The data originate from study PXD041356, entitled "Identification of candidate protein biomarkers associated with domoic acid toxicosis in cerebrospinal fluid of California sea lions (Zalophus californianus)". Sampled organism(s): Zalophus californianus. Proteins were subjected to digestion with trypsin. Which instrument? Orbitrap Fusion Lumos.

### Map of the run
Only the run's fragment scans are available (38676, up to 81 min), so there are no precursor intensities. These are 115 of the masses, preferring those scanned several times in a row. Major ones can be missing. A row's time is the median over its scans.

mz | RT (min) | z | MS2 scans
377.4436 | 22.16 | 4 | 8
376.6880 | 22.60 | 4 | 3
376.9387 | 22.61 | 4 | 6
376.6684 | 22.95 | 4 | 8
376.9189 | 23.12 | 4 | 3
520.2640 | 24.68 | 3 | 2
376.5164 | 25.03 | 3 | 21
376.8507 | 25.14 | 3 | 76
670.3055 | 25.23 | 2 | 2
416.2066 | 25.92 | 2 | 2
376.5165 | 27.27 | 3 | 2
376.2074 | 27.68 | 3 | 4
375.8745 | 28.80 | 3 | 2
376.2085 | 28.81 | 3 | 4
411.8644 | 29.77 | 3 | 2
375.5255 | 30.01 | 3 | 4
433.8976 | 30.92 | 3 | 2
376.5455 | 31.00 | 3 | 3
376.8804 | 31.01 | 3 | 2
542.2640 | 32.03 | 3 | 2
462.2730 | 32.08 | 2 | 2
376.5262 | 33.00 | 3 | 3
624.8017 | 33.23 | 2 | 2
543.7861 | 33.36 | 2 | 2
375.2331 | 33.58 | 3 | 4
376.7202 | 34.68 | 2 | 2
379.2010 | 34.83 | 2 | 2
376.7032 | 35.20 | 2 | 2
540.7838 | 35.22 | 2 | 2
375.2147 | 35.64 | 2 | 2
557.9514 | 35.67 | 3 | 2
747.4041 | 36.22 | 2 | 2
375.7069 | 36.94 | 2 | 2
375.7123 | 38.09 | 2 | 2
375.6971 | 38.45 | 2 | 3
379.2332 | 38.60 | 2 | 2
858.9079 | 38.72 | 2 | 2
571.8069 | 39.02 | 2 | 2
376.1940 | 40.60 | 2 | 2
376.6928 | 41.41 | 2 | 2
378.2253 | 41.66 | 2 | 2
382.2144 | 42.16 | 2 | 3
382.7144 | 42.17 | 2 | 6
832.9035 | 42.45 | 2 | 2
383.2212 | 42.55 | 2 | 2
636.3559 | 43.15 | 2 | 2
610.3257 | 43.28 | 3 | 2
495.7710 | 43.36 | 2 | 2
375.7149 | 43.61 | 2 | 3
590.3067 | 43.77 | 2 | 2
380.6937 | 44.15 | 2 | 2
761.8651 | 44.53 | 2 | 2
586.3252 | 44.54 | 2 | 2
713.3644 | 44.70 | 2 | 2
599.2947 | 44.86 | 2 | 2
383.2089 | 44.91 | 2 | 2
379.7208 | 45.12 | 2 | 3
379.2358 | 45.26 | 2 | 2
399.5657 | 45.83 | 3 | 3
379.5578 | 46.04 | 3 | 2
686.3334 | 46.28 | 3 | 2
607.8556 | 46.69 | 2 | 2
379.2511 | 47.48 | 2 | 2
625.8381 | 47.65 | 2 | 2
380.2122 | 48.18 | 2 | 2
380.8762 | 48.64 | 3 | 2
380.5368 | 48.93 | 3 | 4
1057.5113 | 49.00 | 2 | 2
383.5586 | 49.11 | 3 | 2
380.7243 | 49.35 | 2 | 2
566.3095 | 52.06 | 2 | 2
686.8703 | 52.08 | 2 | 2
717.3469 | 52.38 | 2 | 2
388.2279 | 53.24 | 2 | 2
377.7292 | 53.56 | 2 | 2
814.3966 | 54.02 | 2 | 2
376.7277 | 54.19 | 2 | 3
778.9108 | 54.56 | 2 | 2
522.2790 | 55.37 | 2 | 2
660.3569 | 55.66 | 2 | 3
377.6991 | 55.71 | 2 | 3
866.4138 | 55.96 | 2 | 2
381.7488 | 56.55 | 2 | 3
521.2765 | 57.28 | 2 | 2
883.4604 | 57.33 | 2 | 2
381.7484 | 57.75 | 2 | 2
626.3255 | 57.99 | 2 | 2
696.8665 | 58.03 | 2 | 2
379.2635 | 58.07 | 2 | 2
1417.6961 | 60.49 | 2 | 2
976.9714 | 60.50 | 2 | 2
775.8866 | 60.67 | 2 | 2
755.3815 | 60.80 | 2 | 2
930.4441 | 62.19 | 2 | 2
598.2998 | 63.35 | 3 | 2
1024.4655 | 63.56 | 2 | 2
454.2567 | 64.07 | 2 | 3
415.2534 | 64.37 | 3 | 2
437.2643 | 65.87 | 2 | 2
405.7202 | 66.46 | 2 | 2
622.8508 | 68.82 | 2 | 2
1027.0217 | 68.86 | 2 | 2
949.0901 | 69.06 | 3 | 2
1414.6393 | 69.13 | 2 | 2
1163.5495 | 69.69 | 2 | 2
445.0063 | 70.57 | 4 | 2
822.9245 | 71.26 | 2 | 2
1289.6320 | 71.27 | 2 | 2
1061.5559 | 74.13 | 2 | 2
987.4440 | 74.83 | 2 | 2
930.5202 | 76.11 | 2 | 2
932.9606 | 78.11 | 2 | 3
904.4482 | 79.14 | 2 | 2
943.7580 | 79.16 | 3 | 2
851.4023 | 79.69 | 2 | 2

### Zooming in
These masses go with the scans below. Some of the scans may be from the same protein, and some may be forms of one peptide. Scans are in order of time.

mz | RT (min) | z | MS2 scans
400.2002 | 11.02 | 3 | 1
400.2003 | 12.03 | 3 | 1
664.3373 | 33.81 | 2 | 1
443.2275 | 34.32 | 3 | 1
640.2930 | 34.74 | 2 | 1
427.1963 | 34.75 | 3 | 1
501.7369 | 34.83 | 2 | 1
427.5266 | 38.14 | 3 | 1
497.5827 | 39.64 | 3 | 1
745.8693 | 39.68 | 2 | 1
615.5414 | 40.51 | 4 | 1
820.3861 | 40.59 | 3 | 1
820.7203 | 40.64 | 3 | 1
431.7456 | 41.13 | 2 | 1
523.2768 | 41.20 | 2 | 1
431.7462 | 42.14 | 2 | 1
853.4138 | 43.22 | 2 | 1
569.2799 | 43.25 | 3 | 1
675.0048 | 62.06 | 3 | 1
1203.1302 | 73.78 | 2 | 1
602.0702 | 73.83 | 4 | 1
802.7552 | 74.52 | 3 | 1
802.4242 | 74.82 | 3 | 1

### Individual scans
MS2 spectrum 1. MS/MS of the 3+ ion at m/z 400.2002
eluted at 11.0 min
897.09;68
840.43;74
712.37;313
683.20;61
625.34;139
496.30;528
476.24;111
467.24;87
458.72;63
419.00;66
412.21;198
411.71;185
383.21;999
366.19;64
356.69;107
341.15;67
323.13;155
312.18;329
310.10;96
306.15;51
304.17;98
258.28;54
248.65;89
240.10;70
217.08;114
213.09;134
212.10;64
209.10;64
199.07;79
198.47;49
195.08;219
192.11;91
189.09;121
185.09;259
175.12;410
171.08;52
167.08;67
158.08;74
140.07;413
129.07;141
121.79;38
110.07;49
What each peak is:
y1 175.12
y2 312.18
y3 383.21
y3(2+) 192.11
y4 496.30
y4(2+) 248.65
y5 625.34
y6 712.37
y6(2+) 356.69
y7 840.43
y3-NH3 366.19
y5-H2O(2+) 304.17
y7-H2O(2+) 411.71
y7-NH3(2+) 412.21
y8-NH3(2+) 476.24
b2-H2O 213.09
b3-H2O 341.15
internal SE-CO 189.09
internal SE-H2O 199.07
internal AH 209.10
internal SE 217.08
H immonium 110.07
Candidate: ETQQSEIAHR (0.99)
Source protein: Albumin (ALB, A0A6J2DJK1)

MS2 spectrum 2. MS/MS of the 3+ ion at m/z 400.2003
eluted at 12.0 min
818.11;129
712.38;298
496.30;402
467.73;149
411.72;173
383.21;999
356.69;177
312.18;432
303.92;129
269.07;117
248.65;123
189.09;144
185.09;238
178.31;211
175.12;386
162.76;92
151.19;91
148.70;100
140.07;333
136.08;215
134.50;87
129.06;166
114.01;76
Same precursor as scan 1. Recurring here: that scan's y1, y2, y3, y4, y4(2+), y6 and y6(2+).
What each peak is:
y1 175.12
y2 312.18
y3 383.21
y4 496.30
y4(2+) 248.65
y6 712.38
y6(2+) 356.69
y7-H2O(2+) 411.72
Candidate: ETQQSEIAHR (0.99)
Source protein: Albumin (ALB, A0A6J2DJK1)

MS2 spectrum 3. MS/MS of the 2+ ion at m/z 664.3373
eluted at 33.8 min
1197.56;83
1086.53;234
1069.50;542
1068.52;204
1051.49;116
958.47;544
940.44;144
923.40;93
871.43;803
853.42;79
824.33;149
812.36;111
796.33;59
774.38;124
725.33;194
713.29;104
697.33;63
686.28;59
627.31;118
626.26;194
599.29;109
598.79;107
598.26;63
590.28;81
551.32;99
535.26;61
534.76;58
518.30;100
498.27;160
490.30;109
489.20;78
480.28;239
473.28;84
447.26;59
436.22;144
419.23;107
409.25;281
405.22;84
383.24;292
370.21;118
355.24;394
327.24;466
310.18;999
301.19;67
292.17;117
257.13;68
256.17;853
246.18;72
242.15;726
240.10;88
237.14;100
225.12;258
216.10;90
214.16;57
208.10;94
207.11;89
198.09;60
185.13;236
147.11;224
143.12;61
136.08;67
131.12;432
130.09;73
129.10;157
What each peak is:
y1 147.11
y2 246.18
y3 383.24
y4 498.27
y5 627.31
y6 774.38
y7 871.43
y7(2+) 436.22
y8 958.47
y9 1086.53
b2 242.15
b3 370.21
y1-H2O 129.10
y1-NH3 130.09
y7-H2O 853.42
y9-H2O 1068.52
y9-NH3 1069.50
y9-H2O(2+) 534.76
y9-NH3(2+) 535.26
y10-NH3 1197.56
y10-H2O(2+) 598.79
y10-NH3(2+) 599.29
b2-NH3 225.12
a2 214.16
internal QS-H2O 198.09
internal QS 216.10
internal HV 237.14
internal QQ 257.13
internal PFED 489.20
internal PFEDH 626.26
internal PFEDHV 725.33
Candidate: LQQSPFEDHVK (0.99)
Source protein: Albumin (ALB, A0A6J2DJK1)

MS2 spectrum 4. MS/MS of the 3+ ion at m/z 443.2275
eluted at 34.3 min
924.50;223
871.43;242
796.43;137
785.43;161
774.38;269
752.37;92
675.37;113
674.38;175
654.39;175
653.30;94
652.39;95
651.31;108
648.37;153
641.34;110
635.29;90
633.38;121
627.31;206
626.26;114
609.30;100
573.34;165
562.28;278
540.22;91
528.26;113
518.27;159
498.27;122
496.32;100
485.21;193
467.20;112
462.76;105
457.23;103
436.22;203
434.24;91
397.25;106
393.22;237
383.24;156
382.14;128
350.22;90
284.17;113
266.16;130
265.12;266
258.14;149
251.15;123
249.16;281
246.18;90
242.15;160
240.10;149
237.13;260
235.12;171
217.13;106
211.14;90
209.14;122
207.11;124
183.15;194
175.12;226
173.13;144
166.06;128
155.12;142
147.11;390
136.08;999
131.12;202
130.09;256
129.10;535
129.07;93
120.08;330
The same neutral mass as scan 3, at another charge. Shared peaks include that scan's y1, y2, y3, y4, y5, y6, y7 and y7(2+).
What each peak is:
y1 147.11
y2 246.18
y3 383.24
y4 498.27
y5 627.31
y6 774.38
y7 871.43
y7(2+) 436.22
b2 242.15
b4 457.23
y1-H2O 129.10
y1-NH3 130.09
y5-H2O 609.30
internal EDH 382.14
internal PFEDH 626.26
F immonium 120.08
Candidate: LQQSPFEDHVK (0.99)
Source protein: Albumin (ALB, A0A6J2DJK1)

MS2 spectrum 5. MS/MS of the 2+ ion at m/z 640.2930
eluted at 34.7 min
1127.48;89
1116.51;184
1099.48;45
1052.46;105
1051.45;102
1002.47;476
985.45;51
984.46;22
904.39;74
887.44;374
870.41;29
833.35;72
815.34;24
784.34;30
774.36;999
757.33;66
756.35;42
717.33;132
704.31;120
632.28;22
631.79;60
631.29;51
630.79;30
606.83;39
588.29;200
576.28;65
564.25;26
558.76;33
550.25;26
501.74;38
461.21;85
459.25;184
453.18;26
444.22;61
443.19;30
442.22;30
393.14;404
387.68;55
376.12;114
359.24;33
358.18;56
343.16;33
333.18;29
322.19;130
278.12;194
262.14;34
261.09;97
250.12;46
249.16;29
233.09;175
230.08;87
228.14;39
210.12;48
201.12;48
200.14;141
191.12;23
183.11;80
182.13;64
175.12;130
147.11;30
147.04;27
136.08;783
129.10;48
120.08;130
What each peak is:
y1 175.12
y2 322.19
y3 459.25
y4 588.29
y5 717.33
y6 774.36
y6(2+) 387.68
y7 887.44
y7(2+) 444.22
y8 1002.47
y8(2+) 501.74
y9 1116.51
y9(2+) 558.76
b2 278.12
b3 393.14
y3-NH3 442.22
y6-H2O 756.35
y6-NH3 757.33
y7-NH3 870.41
y8-H2O 984.46
y8-NH3 985.45
y9-NH3 1099.48
y9-NH3(2+) 550.25
b2-NH3 261.09
b3-NH3 376.12
a2 250.12
internal ND 230.08
internal NDL 343.16
internal GEEH 453.18
F immonium 120.08
Y immonium 136.08
Candidate: YNDLGEEHFR (0.99)
Source protein: Albumin (ALB, A0A6J2DJK1)

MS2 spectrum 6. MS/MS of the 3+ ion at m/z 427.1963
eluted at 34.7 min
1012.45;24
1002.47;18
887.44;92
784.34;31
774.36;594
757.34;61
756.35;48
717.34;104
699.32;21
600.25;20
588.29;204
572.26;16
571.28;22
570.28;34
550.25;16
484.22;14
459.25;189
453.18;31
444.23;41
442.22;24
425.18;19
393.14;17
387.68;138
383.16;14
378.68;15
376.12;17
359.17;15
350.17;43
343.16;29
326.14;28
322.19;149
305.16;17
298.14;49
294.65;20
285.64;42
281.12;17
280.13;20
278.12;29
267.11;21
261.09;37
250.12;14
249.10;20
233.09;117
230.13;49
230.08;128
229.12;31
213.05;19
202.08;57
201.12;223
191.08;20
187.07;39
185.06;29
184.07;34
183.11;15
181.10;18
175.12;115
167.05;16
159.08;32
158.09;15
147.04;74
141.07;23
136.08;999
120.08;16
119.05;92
The same neutral mass as scan 5, at another charge and at about the same time. The peaks in common include that scan's y3, y4, y5, y6, y6(2+), y7, y7(2+) and y8.
What each peak is:
y1 175.12
y2 322.19
y3 459.25
y3(2+) 230.13
y4 588.29
y4(2+) 294.65
y5 717.34
y5(2+) 359.17
y6 774.36
y6(2+) 387.68
y7 887.44
y7(2+) 444.23
y8 1002.47
b2 278.12
b3 393.14
y1-NH3 158.09
y2-NH3 305.16
y3-NH3 442.22
y4-H2O 570.28
y4-H2O(2+) 285.64
y5-H2O 699.32
y5-H2O(2+) 350.17
y6-H2O 756.35
y6-NH3 757.34
y6-H2O(2+) 378.68
y9-NH3(2+) 550.25
b2-NH3 261.09
b3-NH3 376.12
a2 250.12
internal GE-CO 159.08
internal GE 187.07
internal DL-CO 201.12
internal ND-CO 202.08
internal DL 229.12
internal ND 230.08
internal EH-H2O 249.10
internal EH 267.11
internal NDL 343.16
internal GEEH 453.18
F immonium 120.08
Y immonium 136.08
Candidate: YNDLGEEHFR (0.99)
Source protein: Albumin (ALB, A0A6J2DJK1)

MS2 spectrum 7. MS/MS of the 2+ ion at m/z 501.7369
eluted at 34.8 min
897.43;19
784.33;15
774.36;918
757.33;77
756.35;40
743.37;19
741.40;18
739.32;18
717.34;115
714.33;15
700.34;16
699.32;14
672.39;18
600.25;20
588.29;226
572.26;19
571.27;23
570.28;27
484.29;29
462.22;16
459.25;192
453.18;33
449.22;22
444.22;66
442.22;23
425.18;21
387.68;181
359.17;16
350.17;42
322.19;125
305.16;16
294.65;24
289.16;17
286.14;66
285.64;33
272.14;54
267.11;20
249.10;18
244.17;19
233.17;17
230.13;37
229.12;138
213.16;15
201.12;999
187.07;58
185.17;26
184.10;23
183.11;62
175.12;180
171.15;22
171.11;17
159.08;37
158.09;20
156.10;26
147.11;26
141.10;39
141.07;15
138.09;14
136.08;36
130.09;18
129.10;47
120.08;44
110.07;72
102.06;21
Compared with scan 6, this peptide measures about 277.11 Da lighter. The peaks in common include that scan's y3, y4, y4(2+), y5, y5(2+), y6, y6(2+) and y7(2+).
What each peak is:
y1 175.12
y2 322.19
y3 459.25
y4 588.29
y4(2+) 294.65
y5 717.34
y5(2+) 359.17
y6 774.36
y6(2+) 387.68
y7(2+) 444.22
b2 229.12
b3 286.14
y1-NH3 158.09
y2-NH3 305.16
y3-NH3 442.22
y4-H2O 570.28
y4-NH3 571.27
y4-H2O(2+) 285.64
y5-H2O 699.32
y5-H2O(2+) 350.17
y6-H2O 756.35
y6-NH3 757.33
a2 201.12
internal GE-CO 159.08
internal LG 171.11
internal GE 187.07
internal EH-H2O 249.10
internal EH 267.11
internal GEEH 453.18
E immonium 102.06
H immonium 110.07
F immonium 120.08
Candidate: DLGEEHFR (0.99)
Source protein: Albumin (ALB, A0A6J2DJK1)

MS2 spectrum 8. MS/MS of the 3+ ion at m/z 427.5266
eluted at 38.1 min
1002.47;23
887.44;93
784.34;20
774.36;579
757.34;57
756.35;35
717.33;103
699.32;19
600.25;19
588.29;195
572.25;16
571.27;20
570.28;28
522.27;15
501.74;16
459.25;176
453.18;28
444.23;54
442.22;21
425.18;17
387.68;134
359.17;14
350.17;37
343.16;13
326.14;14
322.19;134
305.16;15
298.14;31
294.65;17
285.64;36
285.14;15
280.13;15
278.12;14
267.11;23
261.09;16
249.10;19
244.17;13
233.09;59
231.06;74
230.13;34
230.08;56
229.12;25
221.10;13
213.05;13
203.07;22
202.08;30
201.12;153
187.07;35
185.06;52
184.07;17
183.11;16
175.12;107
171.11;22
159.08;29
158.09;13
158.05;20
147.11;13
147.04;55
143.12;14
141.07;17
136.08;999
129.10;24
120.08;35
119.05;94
What each peak is:
y1 175.12
y2 322.19
y3 459.25
y3(2+) 230.13
y4 588.29
y4(2+) 294.65
y5 717.33
y5(2+) 359.17
y6 774.36
y6(2+) 387.68
y7 887.44
y7(2+) 444.23
y8 1002.47
y8(2+) 501.74
b2 278.12
y1-NH3 158.09
y2-NH3 305.16
y3-NH3 442.22
y4-H2O 570.28
y4-H2O(2+) 285.64
y5-H2O 699.32
y5-H2O(2+) 350.17
y6-H2O 756.35
y6-NH3 757.34
b2-NH3 261.09
internal LG-CO 143.12
internal GE-CO 159.08
internal LG 171.11
internal GE 187.07
internal DL-CO 201.12
internal ND-CO 202.08
internal DL 229.12
internal ND 230.08
internal EH-H2O 249.10
internal EH 267.11
internal HF 285.14
internal NDL 343.16
internal GEEH 453.18
F immonium 120.08
Y immonium 136.08
Candidate: YNDLGEEHFR at M+1 (0.85); alternatively YN[Deamidated]DLGEEHFR (0.05)
Source protein: Albumin (ALB, A0A6J2DJK1)

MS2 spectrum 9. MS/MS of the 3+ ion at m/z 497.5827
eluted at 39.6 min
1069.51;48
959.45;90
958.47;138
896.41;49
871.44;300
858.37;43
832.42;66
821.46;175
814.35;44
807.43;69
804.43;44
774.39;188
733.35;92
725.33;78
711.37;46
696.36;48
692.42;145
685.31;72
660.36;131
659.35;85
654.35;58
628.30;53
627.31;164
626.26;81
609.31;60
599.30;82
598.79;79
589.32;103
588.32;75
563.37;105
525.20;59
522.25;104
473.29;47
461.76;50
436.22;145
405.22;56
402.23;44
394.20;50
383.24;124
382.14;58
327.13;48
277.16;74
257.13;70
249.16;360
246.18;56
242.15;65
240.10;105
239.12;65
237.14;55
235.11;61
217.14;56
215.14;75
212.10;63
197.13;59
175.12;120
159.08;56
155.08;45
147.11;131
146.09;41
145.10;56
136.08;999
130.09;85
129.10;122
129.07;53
Against scan 4, this peptide measures about 163.07 Da heavier. Shared peaks include that scan's y1, y2, y3, y5, y6, y7 and y7(2+). Moved by the same mass: that scan's b2 to 405.22 (b3 here).
What each peak is:
y1 147.11
y2 246.18
y3 383.24
y5 627.31
y6 774.39
y7 871.44
y7(2+) 436.22
y8 958.47
b2 277.16
b3 405.22
y1-H2O 129.10
y1-NH3 130.09
y5-H2O 609.31
y9-NH3 1069.51
y10-H2O(2+) 598.79
a2 249.16
internal HV 237.14
internal LQ 242.15
internal QQ 257.13
internal EDH 382.14
internal PFEDH 626.26
internal PFEDHV 725.33
Y immonium 136.08
y10-H2O(2+)+i 599.30
Candidate: YLQQSPFEDHVK (0.99)
Source protein: Albumin (ALB, A0A6J2DJK1)

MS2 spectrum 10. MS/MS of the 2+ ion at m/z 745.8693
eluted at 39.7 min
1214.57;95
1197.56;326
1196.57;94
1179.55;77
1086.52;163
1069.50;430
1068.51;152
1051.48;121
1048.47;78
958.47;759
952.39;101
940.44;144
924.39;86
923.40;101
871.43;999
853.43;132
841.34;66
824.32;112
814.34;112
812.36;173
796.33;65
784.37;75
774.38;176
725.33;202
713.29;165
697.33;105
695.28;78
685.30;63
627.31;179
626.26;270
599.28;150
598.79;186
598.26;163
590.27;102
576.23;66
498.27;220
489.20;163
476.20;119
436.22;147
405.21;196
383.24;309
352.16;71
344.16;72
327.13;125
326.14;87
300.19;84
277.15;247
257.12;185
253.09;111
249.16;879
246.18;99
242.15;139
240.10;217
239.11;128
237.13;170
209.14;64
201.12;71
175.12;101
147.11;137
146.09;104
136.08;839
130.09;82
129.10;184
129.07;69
Same neutral mass as scan 9, in a different charge state and at about the same time. Recurring here: scan 9's y1, y2, y3, y5, y6, y7, y7(2+) and y8.
What each peak is:
y1 147.11
y2 246.18
y3 383.24
y4 498.27
y5 627.31
y6 774.38
y7 871.43
y7(2+) 436.22
y8 958.47
y9 1086.52
b2 277.15
b3 405.21
y1-H2O 129.10
y1-NH3 130.09
y9-H2O 1068.51
y9-NH3 1069.50
y10-H2O 1196.57
y10-NH3 1197.56
y10-H2O(2+) 598.79
y10-NH3(2+) 599.28
a2 249.16
internal HV-CO 209.14
internal HV 237.13
internal LQ 242.15
internal DH 253.09
internal QQ 257.12
internal QQS-H2O 326.14
internal QQS 344.16
internal DHV 352.16
internal PFED 489.20
internal PFEDH 626.26
internal PFEDHV 725.33
Y immonium 136.08
Candidate: YLQQSPFEDHVK (0.99)
Source protein: Albumin (ALB, A0A6J2DJK1)

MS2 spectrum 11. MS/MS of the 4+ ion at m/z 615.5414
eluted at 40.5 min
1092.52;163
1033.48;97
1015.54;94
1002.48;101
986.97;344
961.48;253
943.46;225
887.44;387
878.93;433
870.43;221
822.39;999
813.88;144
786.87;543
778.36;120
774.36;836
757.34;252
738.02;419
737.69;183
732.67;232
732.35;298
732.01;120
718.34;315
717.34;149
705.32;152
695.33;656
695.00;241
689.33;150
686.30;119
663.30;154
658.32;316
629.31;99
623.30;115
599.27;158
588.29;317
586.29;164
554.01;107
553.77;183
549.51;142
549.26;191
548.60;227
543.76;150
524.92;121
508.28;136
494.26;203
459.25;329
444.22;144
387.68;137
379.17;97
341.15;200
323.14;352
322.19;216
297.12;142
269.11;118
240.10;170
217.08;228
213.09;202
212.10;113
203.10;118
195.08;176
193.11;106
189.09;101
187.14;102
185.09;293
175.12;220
Compared with scan 5, the neutral mass is about 1179.57 Da heavier. The peaks in common include scan 5's y3, y4, y5, y6, y6(2+), y7, y7(2+) and y8.
What each peak is:
y1 175.12
y2 322.19
y3 459.25
y4 588.29
y5 717.34
y6 774.36
y6(2+) 387.68
y7 887.44
y7(2+) 444.22
y8 1002.48
y11(2+) 718.34
y12(2+) 786.87
y12(3+) 524.92
y13(2+) 822.39
y13(3+) 548.60
y14(2+) 878.93
y14(3+) 586.29
y15(2+) 943.46
y15(3+) 629.31
y16(2+) 986.97
y16(3+) 658.32
y6-NH3(2+) 379.17
y12-NH3(2+) 778.36
y13-NH3(2+) 813.88
b2-H2O 213.09
b3-H2O 341.15
a2 203.10
internal SE-CO 189.09
internal SE 217.08
Candidate: ETQQSEIAHRYNDLGEEHFR (0.99)
Source protein: Albumin (ALB, A0A6J2DJK1)

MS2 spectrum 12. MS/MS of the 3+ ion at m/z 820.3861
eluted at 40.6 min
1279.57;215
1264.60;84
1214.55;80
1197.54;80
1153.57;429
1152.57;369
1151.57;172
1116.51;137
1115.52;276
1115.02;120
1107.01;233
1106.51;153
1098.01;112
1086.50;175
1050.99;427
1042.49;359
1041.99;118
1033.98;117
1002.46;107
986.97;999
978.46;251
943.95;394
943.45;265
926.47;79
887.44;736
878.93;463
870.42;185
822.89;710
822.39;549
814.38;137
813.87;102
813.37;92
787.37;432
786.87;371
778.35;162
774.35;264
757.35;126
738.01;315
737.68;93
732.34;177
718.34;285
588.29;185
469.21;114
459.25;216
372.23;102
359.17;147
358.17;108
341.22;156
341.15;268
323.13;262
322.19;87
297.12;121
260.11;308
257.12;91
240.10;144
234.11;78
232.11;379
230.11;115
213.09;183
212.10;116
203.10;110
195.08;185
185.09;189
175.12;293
Same neutral mass as scan 11, in a different charge state and at about the same time. Recurring here: scan 11's y6, y7, y8, y11(2+), y13(2+), y14(2+), y15(2+) and y16(2+).
What each peak is:
y1 175.12
y2 322.19
y3 459.25
y4 588.29
y5(2+) 359.17
y6 774.35
y7 887.44
y8 1002.46
y9 1116.51
y10 1279.57
y11(2+) 718.34
y13(2+) 822.39
y14(2+) 878.93
y15(2+) 943.45
y16(2+) 986.97
y17(2+) 1050.99
y18(2+) 1115.02
y13-NH3(2+) 813.87
y16-NH3(2+) 978.46
y17-H2O(2+) 1041.99
y17-NH3(2+) 1042.49
y18-NH3(2+) 1106.51
b2-H2O 213.09
b3-H2O 341.15
b4-H2O 469.21
a2 203.10
parent-H2O(3+) 814.38
internal TQ-H2O 212.10
internal TQ 230.11
internal QQ 257.12
internal TQQ 358.17
y13(2+)+i 822.89
y15(2+)+i 943.95
y18-NH3(2+)+i 1107.01
y18(2+)+i 1115.52
Candidate: ETQQSEIAHRYNDLGEEHFR (0.99)
Source protein: Albumin (ALB, A0A6J2DJK1)

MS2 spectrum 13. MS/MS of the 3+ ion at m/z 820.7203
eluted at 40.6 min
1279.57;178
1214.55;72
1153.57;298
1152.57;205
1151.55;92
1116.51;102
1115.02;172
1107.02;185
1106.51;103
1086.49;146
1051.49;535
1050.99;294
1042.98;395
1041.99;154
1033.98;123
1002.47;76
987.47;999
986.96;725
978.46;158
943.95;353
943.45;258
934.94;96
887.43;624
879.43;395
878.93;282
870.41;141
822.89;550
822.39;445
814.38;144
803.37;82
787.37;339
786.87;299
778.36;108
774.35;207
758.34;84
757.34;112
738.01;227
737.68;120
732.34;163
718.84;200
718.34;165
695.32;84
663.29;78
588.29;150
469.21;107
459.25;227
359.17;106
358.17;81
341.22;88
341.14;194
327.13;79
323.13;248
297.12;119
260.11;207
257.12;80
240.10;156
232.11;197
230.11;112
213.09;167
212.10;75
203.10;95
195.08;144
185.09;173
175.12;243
What each peak is:
y1 175.12
y3 459.25
y4 588.29
y5(2+) 359.17
y6 774.35
y7 887.43
y8 1002.47
y9 1116.51
y10 1279.57
y11(2+) 718.34
y13(2+) 822.39
y14(2+) 878.93
y15(2+) 943.45
y16(2+) 986.96
y17(2+) 1050.99
y18(2+) 1115.02
y7-NH3 870.41
y15-NH3(2+) 934.94
y16-NH3(2+) 978.46
y17-H2O(2+) 1041.99
y18-NH3(2+) 1106.51
b2-H2O 213.09
b3-H2O 341.14
b4-H2O 469.21
a2 203.10
parent-H2O(3+) 814.38
internal TQ-H2O 212.10
internal TQ 230.11
internal QQ 257.12
internal TQQ 358.17
y11(2+)+i 718.84
y13(2+)+i 822.89
y14(2+)+i 879.43
y15(2+)+i 943.95
y16(2+)+i 987.47
y17(2+)+i 1051.49
y18-NH3(2+)+i 1107.02
Candidate: ETQQSEIAHRYNDLGEEHFR at M+1 (0.99)
Source protein: Albumin (ALB, A0A6J2DJK1)

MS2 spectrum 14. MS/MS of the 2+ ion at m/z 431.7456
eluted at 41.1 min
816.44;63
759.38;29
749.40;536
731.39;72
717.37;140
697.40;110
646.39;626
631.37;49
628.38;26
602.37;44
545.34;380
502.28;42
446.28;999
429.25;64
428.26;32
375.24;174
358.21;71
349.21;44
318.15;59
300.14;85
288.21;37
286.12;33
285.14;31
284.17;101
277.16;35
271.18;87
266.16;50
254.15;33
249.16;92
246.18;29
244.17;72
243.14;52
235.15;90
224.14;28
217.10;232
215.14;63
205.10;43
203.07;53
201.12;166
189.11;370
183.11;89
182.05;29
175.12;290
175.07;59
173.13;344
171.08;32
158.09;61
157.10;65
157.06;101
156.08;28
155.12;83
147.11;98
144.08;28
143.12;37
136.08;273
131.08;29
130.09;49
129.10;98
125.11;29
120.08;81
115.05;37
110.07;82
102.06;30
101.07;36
What each peak is:
y1 175.12
y2 288.21
y3 375.24
y4 446.28
y5 545.34
y6 646.39
y7 749.40
b2 217.10
b3 318.15
y1-NH3 158.09
y2-NH3 271.18
y3-NH3 358.21
y4-H2O 428.26
y4-NH3 429.25
y6-H2O 628.38
y7-H2O 731.39
b3-H2O 300.14
a2 189.11
internal TV-CO 173.13
internal TV-H2O 183.11
internal TV 201.12
Candidate: LCTVASLR (0.99)
Source protein: Albumin (ALB, A0A6J2DJK1)

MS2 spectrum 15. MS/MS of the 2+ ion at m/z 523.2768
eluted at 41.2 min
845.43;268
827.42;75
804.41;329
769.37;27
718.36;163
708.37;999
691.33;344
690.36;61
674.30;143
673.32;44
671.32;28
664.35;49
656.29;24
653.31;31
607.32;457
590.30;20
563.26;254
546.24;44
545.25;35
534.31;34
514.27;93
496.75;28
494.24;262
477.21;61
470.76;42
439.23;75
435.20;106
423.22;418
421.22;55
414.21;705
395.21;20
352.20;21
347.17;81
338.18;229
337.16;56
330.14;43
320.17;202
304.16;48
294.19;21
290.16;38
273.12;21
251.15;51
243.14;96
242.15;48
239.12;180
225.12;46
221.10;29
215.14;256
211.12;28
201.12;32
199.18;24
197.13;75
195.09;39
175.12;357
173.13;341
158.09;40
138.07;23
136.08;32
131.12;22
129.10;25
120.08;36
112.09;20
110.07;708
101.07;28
What each peak is:
y1 175.12
y3 347.17
y4 494.24
y5 607.32
y5(2+) 304.16
y6 708.37
y7 845.43
y7(2+) 423.22
b2 201.12
b3 338.18
b4 439.23
y1-NH3 158.09
y2-NH3 273.12
y3-NH3 330.14
y4-NH3 477.21
y5-NH3 590.30
y6-H2O 690.36
y7-H2O 827.42
y7-H2O(2+) 414.21
y8-H2O(2+) 470.76
b3-H2O 320.17
b4-H2O 421.22
b5-H2O 534.31
a2 173.13
parent-H2O(2+) 514.27
internal TL-H2O 197.13
internal HT-CO 211.12
internal TL 215.14
internal HT-H2O 221.10
internal HT 239.12
internal LH 251.15
internal LHT 352.20
H immonium 110.07
R-NH3 immonium 112.09
F immonium 120.08
Candidate: SLHTLFGDR (0.99)
Source protein: Albumin (ALB, A0A6J2DJK1)

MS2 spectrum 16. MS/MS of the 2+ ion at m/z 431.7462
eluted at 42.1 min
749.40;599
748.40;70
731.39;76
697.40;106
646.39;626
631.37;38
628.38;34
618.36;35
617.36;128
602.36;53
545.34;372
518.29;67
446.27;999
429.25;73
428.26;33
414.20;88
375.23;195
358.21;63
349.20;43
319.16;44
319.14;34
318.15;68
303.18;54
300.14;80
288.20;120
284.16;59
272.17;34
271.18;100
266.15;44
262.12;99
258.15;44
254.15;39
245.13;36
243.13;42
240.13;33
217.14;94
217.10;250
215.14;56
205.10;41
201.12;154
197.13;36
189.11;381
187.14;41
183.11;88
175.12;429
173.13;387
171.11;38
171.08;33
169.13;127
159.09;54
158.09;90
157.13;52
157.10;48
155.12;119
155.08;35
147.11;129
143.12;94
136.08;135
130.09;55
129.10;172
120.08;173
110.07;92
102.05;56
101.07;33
Same precursor as scan 14. Recurring here: scan 14's b3, y1, y2, y3, y4, y5, y6 and y7.
What each peak is:
y1 175.12
y2 288.20
y3 375.23
y4 446.27
y5 545.34
y6 646.39
y7 749.40
b2 217.10
b3 318.15
y1-NH3 158.09
y2-NH3 271.18
y3-NH3 358.21
y4-H2O 428.26
y4-NH3 429.25
y6-H2O 628.38
y7-H2O 731.39
b3-H2O 300.14
a2 189.11
internal VA-CO 143.12
internal VA 171.11
internal TV-CO 173.13
internal TV-H2O 183.11
internal TV 201.12
internal VAS-H2O 240.13
internal VAS 258.15
Candidate: LCTVASLR (0.99)
Source protein: Albumin (ALB, A0A6J2DJK1)

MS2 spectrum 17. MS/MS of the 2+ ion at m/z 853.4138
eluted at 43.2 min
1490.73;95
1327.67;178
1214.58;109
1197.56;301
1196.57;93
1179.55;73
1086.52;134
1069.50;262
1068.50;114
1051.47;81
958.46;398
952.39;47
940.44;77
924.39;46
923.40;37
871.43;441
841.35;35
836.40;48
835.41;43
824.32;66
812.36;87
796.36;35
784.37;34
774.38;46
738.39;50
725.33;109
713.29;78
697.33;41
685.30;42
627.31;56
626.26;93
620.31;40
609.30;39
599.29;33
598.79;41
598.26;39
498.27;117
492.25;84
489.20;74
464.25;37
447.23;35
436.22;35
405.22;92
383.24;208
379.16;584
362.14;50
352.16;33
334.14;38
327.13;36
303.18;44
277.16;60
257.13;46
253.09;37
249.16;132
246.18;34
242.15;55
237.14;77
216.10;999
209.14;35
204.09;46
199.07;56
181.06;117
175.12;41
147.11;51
Compared with scan 9, this peptide measures about 215.09 Da heavier. Recurring here: scan 9's y1, y2, y3, y5, y6, y7, y7(2+) and y8. Shifted by that mass: that scan's b2 to 492.25 (b4 here), b3 to 620.31 (b5 here).
What each peak is:
y1 147.11
y2 246.18
y3 383.24
y4 498.27
y5 627.31
y6 774.38
y7 871.43
y7(2+) 436.22
y8 958.46
y9 1086.52
y10 1214.58
y11 1327.67
y12 1490.73
b2 216.10
b3 379.16
b4 492.25
b5 620.31
b7 835.41
y5-H2O 609.30
y8-H2O 940.44
y9-H2O 1068.50
y9-NH3 1069.50
y10-H2O 1196.57
y10-NH3 1197.56
y10-H2O(2+) 598.79
y10-NH3(2+) 599.29
b2-NH3 199.07
b3-NH3 362.14
a4 464.25
internal HV-CO 209.14
internal HV 237.14
internal LQ 242.15
internal YL-CO 249.16
internal DH 253.09
internal QQ 257.13
internal YL 277.16
internal DHV 352.16
internal QYL 405.22
internal PFED 489.20
internal PFEDH 626.26
internal PFEDHV 725.33
Candidate: SQYLQQSPFEDHVK (0.99)
Source protein: Albumin (ALB, A0A6J2DJK1)

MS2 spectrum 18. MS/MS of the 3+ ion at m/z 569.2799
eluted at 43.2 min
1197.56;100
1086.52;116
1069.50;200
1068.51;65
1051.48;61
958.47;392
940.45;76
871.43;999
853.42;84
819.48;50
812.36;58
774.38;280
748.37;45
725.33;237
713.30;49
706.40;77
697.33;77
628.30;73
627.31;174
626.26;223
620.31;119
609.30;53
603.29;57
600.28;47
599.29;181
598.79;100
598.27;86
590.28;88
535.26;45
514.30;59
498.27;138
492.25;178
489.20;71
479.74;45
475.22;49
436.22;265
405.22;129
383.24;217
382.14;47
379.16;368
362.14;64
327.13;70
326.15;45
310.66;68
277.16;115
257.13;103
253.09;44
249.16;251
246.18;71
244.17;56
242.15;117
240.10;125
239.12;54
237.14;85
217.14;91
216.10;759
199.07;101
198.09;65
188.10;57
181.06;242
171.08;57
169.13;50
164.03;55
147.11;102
Same neutral mass as scan 17, in a different charge state and at about the same time. The peaks in common include that scan's y3, y4, y5, y6, y7, y7(2+), y8 and y9.
What each peak is:
y1 147.11
y2 246.18
y3 383.24
y4 498.27
y5 627.31
y6 774.38
y7 871.43
y7(2+) 436.22
y8 958.47
y8(2+) 479.74
y9 1086.52
b2 216.10
b3 379.16
b4 492.25
b5 620.31
b6 748.37
y5-H2O 609.30
y7-H2O 853.42
y9-H2O 1068.51
y9-NH3 1069.50
y9-NH3(2+) 535.26
y10-NH3 1197.56
y10-H2O(2+) 598.79
y10-NH3(2+) 599.29
b2-H2O 198.09
b2-NH3 199.07
b3-NH3 362.14
b4-NH3 475.22
b5-NH3 603.29
a2 188.10
internal HV 237.14
internal LQ 242.15
internal YL-CO 249.16
internal DH 253.09
internal QQ 257.13
internal YL 277.16
internal EDH 382.14
internal QYL 405.22
internal PFED 489.20
internal PFEDH 626.26
internal PFEDHV 725.33
Candidate: SQYLQQSPFEDHVK (0.99)
Source protein: Albumin (ALB, A0A6J2DJK1)

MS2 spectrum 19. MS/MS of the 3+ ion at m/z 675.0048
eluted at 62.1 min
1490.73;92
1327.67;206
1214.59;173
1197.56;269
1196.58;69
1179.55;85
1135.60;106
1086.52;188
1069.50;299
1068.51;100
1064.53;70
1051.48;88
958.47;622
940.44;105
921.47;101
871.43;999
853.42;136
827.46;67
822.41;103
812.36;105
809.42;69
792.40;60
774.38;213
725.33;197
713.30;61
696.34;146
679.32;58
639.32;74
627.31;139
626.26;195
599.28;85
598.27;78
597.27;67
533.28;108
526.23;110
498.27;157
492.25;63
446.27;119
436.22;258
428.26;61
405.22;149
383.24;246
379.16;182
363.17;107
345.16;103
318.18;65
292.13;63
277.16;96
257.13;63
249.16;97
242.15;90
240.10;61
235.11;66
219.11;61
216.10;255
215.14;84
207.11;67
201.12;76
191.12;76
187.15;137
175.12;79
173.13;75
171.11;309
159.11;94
Against scan 18, this peptide measures about 317.17 Da heavier. The peaks in common include scan 18's y3, y4, y5, y6, y7, y7(2+), y8 and y9. Shifted by that mass: that scan's b2 to 533.28 (b5 here), b3 to 696.34 (b6 here), b4 to 809.42 (b7 here).
What each peak is:
y3 383.24
y4 498.27
y5 627.31
y6 774.38
y7 871.43
y7(2+) 436.22
y8 958.47
y9 1086.52
y10 1214.59
y11 1327.67
y12 1490.73
y14(2+) 853.42
b2 171.11
b3 318.18
b4 405.22
b5 533.28
b6 696.34
b7 809.42
y8-H2O 940.44
y9-H2O 1068.51
y9-NH3 1069.50
y10-H2O 1196.58
y10-NH3 1197.56
y10-NH3(2+) 599.28
b6-NH3 679.32
b7-NH3 792.40
internal AF-CO 191.12
internal FS-CO 207.11
internal SQ 216.10
internal AF 219.11
internal FS 235.11
internal LQ 242.15
internal YL-CO 249.16
internal QQ 257.13
internal YL 277.16
internal QY 292.13
internal FSQ-H2O 345.16
internal FSQ 363.17
internal SQY 379.16
internal SQYL 492.25
internal FSQY 526.23
internal PFEDH 626.26
internal PFEDHV 725.33
Candidate: VAFSQYLQQSPFEDHVK (0.99)
Source protein: Albumin (ALB, A0A6J2DJK1)

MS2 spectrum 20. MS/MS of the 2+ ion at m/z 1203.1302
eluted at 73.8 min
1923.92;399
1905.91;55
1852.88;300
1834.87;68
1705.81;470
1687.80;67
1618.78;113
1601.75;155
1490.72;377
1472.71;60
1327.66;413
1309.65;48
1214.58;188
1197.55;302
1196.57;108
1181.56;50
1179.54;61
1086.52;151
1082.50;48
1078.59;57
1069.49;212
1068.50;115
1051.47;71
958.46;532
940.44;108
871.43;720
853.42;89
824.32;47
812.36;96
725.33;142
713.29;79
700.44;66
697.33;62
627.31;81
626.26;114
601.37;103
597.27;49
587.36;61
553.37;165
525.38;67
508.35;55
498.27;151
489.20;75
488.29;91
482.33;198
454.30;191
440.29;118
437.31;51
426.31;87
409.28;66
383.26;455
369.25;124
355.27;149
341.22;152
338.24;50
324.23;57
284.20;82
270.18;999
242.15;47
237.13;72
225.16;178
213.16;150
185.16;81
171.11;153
Compared with scan 19, the neutral mass is about 382.25 Da heavier. Recurring here: scan 19's y5, y7, y8, y9, y10, y11, y12 and y14(2+). Moved by the same mass: scan 19's b2 to 553.37 (b6 here), b3 to 700.44 (b7 here), b6 to 1078.59 (b10 here).
What each peak is:
y4 498.27
y5 627.31
y7 871.43
y8 958.46
y9 1086.52
y10 1214.58
y11 1327.66
y12 1490.72
y13 1618.78
y14 1705.81
y14(2+) 853.42
y15 1852.88
y16 1923.92
b2 171.11
b3 270.18
b4 383.26
b5 482.33
b6 553.37
b7 700.44
b10 1078.59
y8-H2O 940.44
y9-H2O 1068.50
y9-NH3 1069.49
y10-H2O 1196.57
y10-NH3 1197.55
y11-H2O 1309.65
y12-H2O 1472.71
y13-NH3 1601.75
y14-H2O 1687.80
y15-H2O 1834.87
y16-H2O 1905.91
a4 355.27
a6 525.38
internal LV-CO 185.16
internal LV 213.16
internal HV 237.13
internal LQ 242.15
internal LVA 284.20
internal PFED 489.20
internal PFEDH 626.26
internal PFEDHV 725.33
Candidate: GLVLVAFSQYLQQSPFEDHVK (0.99)
Source protein: Albumin (ALB, A0A6J2DJK1)

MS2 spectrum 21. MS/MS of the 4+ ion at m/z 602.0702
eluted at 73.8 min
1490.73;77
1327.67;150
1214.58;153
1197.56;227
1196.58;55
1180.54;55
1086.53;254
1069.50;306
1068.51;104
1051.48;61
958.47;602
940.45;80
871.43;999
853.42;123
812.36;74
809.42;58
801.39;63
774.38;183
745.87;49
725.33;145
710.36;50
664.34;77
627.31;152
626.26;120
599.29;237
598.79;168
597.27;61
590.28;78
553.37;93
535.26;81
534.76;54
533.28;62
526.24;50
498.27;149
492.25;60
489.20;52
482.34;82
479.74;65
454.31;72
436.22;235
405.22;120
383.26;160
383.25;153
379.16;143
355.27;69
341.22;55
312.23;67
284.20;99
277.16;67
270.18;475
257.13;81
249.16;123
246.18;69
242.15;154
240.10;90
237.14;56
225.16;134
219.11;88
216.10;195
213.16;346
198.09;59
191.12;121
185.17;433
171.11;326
Same neutral mass as scan 20, at another charge and at about the same time. Recurring here: that scan's y5, y7, y8, y9, y10, y11, y12 and y14(2+).
What each peak is:
y2 246.18
y3 383.25
y4 498.27
y5 627.31
y6 774.38
y7 871.43
y7(2+) 436.22
y8 958.47
y8(2+) 479.74
y9 1086.53
y10 1214.58
y11 1327.67
y11(2+) 664.34
y12 1490.73
y12(2+) 745.87
y14(2+) 853.42
b2 171.11
b3 270.18
b4 383.26
b5 482.34
b6 553.37
y8-H2O 940.45
y9-H2O 1068.51
y9-NH3 1069.50
y9-H2O(2+) 534.76
y9-NH3(2+) 535.26
y10-H2O 1196.58
y10-NH3 1197.56
y10-H2O(2+) 598.79
y10-NH3(2+) 599.29
y13-NH3(2+) 801.39
a4 355.27
internal LV-CO 185.17
internal AF-CO 191.12
internal SQ-H2O 198.09
internal LV 213.16
internal SQ 216.10
internal AF 219.11
internal HV 237.14
internal LQ 242.15
internal YL-CO 249.16
internal QQ 257.13
internal YL 277.16
internal LVA 284.20
internal VLV 312.23
internal SQY 379.16
internal QYL 405.22
internal PFED 489.20
internal SQYL 492.25
internal QYLQ 533.28
internal PFEDH 626.26
internal PFEDHV 725.33
Candidate: GLVLVAFSQYLQQSPFEDHVK (0.99)
Source protein: Albumin (ALB, A0A6J2DJK1)

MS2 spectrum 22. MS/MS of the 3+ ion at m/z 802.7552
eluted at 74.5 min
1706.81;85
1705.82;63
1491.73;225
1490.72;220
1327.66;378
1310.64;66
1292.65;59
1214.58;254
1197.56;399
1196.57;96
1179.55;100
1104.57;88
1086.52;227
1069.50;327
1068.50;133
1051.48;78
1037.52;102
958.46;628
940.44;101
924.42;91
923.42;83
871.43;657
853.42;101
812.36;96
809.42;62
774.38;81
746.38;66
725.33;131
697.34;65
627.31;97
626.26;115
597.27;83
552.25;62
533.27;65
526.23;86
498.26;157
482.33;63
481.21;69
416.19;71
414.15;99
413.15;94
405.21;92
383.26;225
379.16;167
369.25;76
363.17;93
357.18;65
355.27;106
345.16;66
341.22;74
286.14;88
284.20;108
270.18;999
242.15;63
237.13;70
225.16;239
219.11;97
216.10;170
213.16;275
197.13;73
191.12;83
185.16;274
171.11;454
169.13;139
What each peak is:
y4 498.26
y5 627.31
y6 774.38
y7 871.43
y8 958.46
y9 1086.52
y10 1214.58
y11 1327.66
y12 1490.72
y14 1705.82
y14(2+) 853.42
b2 171.11
b3 270.18
b4 383.26
b5 482.33
y8-H2O 940.44
y9-H2O 1068.50
y9-NH3 1069.50
y10-H2O 1196.57
y10-NH3 1197.56
y11-NH3 1310.64
a4 355.27
internal LV-CO 185.16
internal AF-CO 191.12
internal LV 213.16
internal SQ 216.10
internal AF 219.11
internal HV 237.13
internal LQ 242.15
internal LVA 284.20
internal FSQ-H2O 345.16
internal FSQ 363.17
internal SQY 379.16
internal QYL 405.21
internal EDHV 481.21
internal FSQY 526.23
internal QYLQ 533.27
internal PFEDH 626.26
internal PFEDHV 725.33
y12+i 1491.73
y14+i 1706.81
Candidate: GLVLVAFSQYLQQSPFEDHVK at M+1 (0.85); alternatively other (0.15)
Source protein: Albumin (ALB, A0A6J2DJK1)

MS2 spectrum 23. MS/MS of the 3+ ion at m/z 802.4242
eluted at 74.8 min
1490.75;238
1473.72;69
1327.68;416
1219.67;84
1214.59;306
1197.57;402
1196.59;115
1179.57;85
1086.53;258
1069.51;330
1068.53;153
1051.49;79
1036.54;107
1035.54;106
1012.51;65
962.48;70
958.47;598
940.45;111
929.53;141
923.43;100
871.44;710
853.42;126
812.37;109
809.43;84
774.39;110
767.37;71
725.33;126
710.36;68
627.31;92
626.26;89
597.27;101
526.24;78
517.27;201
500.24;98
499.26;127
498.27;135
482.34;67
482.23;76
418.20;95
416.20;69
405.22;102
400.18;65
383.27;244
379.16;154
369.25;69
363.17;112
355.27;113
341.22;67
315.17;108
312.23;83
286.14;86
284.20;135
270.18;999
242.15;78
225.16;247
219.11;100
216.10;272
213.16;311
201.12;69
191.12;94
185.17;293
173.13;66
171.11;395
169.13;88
Same neutral mass as scan 21, in a different charge state. Recurring here: scan 21's y6, y7, y8, y9, y10, y11, y12 and y14(2+).
What each peak is:
y4 498.27
y5 627.31
y6 774.39
y7 871.44
y8 958.47
y9 1086.53
y10 1214.59
y11 1327.68
y12 1490.75
y14(2+) 853.42
y16(2+) 962.48
b2 171.11
b3 270.18
b4 383.27
b5 482.34
y8-H2O 940.45
y9-H2O 1068.53
y9-NH3 1069.51
y10-H2O 1196.59
y10-NH3 1197.57
y12-NH3 1473.72
a4 355.27
internal LV-CO 185.17
internal AF-CO 191.12
internal LV 213.16
internal SQ 216.10
internal AF 219.11
internal LQ 242.15
internal LVA 284.20
internal VLV 312.23
internal FSQ 363.17
internal SQY 379.16
internal QYL 405.22
internal FSQY 526.24
internal PFEDH 626.26
internal PFEDHV 725.33
Candidate: GLVLVAFSQYLQQSPFEDHVK (0.99)
Source protein: Albumin (ALB, A0A6J2DJK1)

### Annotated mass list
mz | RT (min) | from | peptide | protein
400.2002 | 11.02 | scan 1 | ETQQSEIAHR | ALB
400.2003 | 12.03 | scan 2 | ETQQSEIAHR | ALB
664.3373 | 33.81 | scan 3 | LQQSPFEDHVK | ALB
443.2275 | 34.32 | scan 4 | LQQSPFEDHVK | ALB
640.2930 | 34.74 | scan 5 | YNDLGEEHFR | ALB
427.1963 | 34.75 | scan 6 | YNDLGEEHFR | ALB
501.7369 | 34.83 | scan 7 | DLGEEHFR | ALB
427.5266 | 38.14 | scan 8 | YNDLGEEHFR at M+1 | ALB
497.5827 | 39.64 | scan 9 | YLQQSPFEDHVK | ALB
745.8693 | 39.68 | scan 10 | YLQQSPFEDHVK | ALB
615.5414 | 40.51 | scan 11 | ETQQSEIAHRYNDLGEEHFR | ALB
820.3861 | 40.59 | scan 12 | ETQQSEIAHRYNDLGEEHFR | ALB
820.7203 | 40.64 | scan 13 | ETQQSEIAHRYNDLGEEHFR at M+1 | ALB
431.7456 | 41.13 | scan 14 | LCTVASLR | ALB
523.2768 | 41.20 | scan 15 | SLHTLFGDR | ALB
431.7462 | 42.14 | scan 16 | LCTVASLR | ALB
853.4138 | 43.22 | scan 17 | SQYLQQSPFEDHVK | ALB
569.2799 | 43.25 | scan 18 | SQYLQQSPFEDHVK | ALB
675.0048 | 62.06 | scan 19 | VAFSQYLQQSPFEDHVK | ALB
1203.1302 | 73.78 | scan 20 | GLVLVAFSQYLQQSPFEDHVK | ALB
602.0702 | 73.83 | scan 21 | GLVLVAFSQYLQQSPFEDHVK | ALB
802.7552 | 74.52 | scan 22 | GLVLVAFSQYLQQSPFEDHVK at M+1 | ALB
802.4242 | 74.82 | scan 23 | GLVLVAFSQYLQQSPFEDHVK | ALB

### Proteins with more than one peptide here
- Scans 1, 2, 3, 4, 5, 6, 7, 8, 9, 10, 11, 12, 13, 14, 15, 16, 17, 18, 19, 20, 21, 22 and 23: 11 peptides of Albumin (ALB, A0A6J2DJK1). These scans cover residues 25-65 and 89-105 of its 608 residues.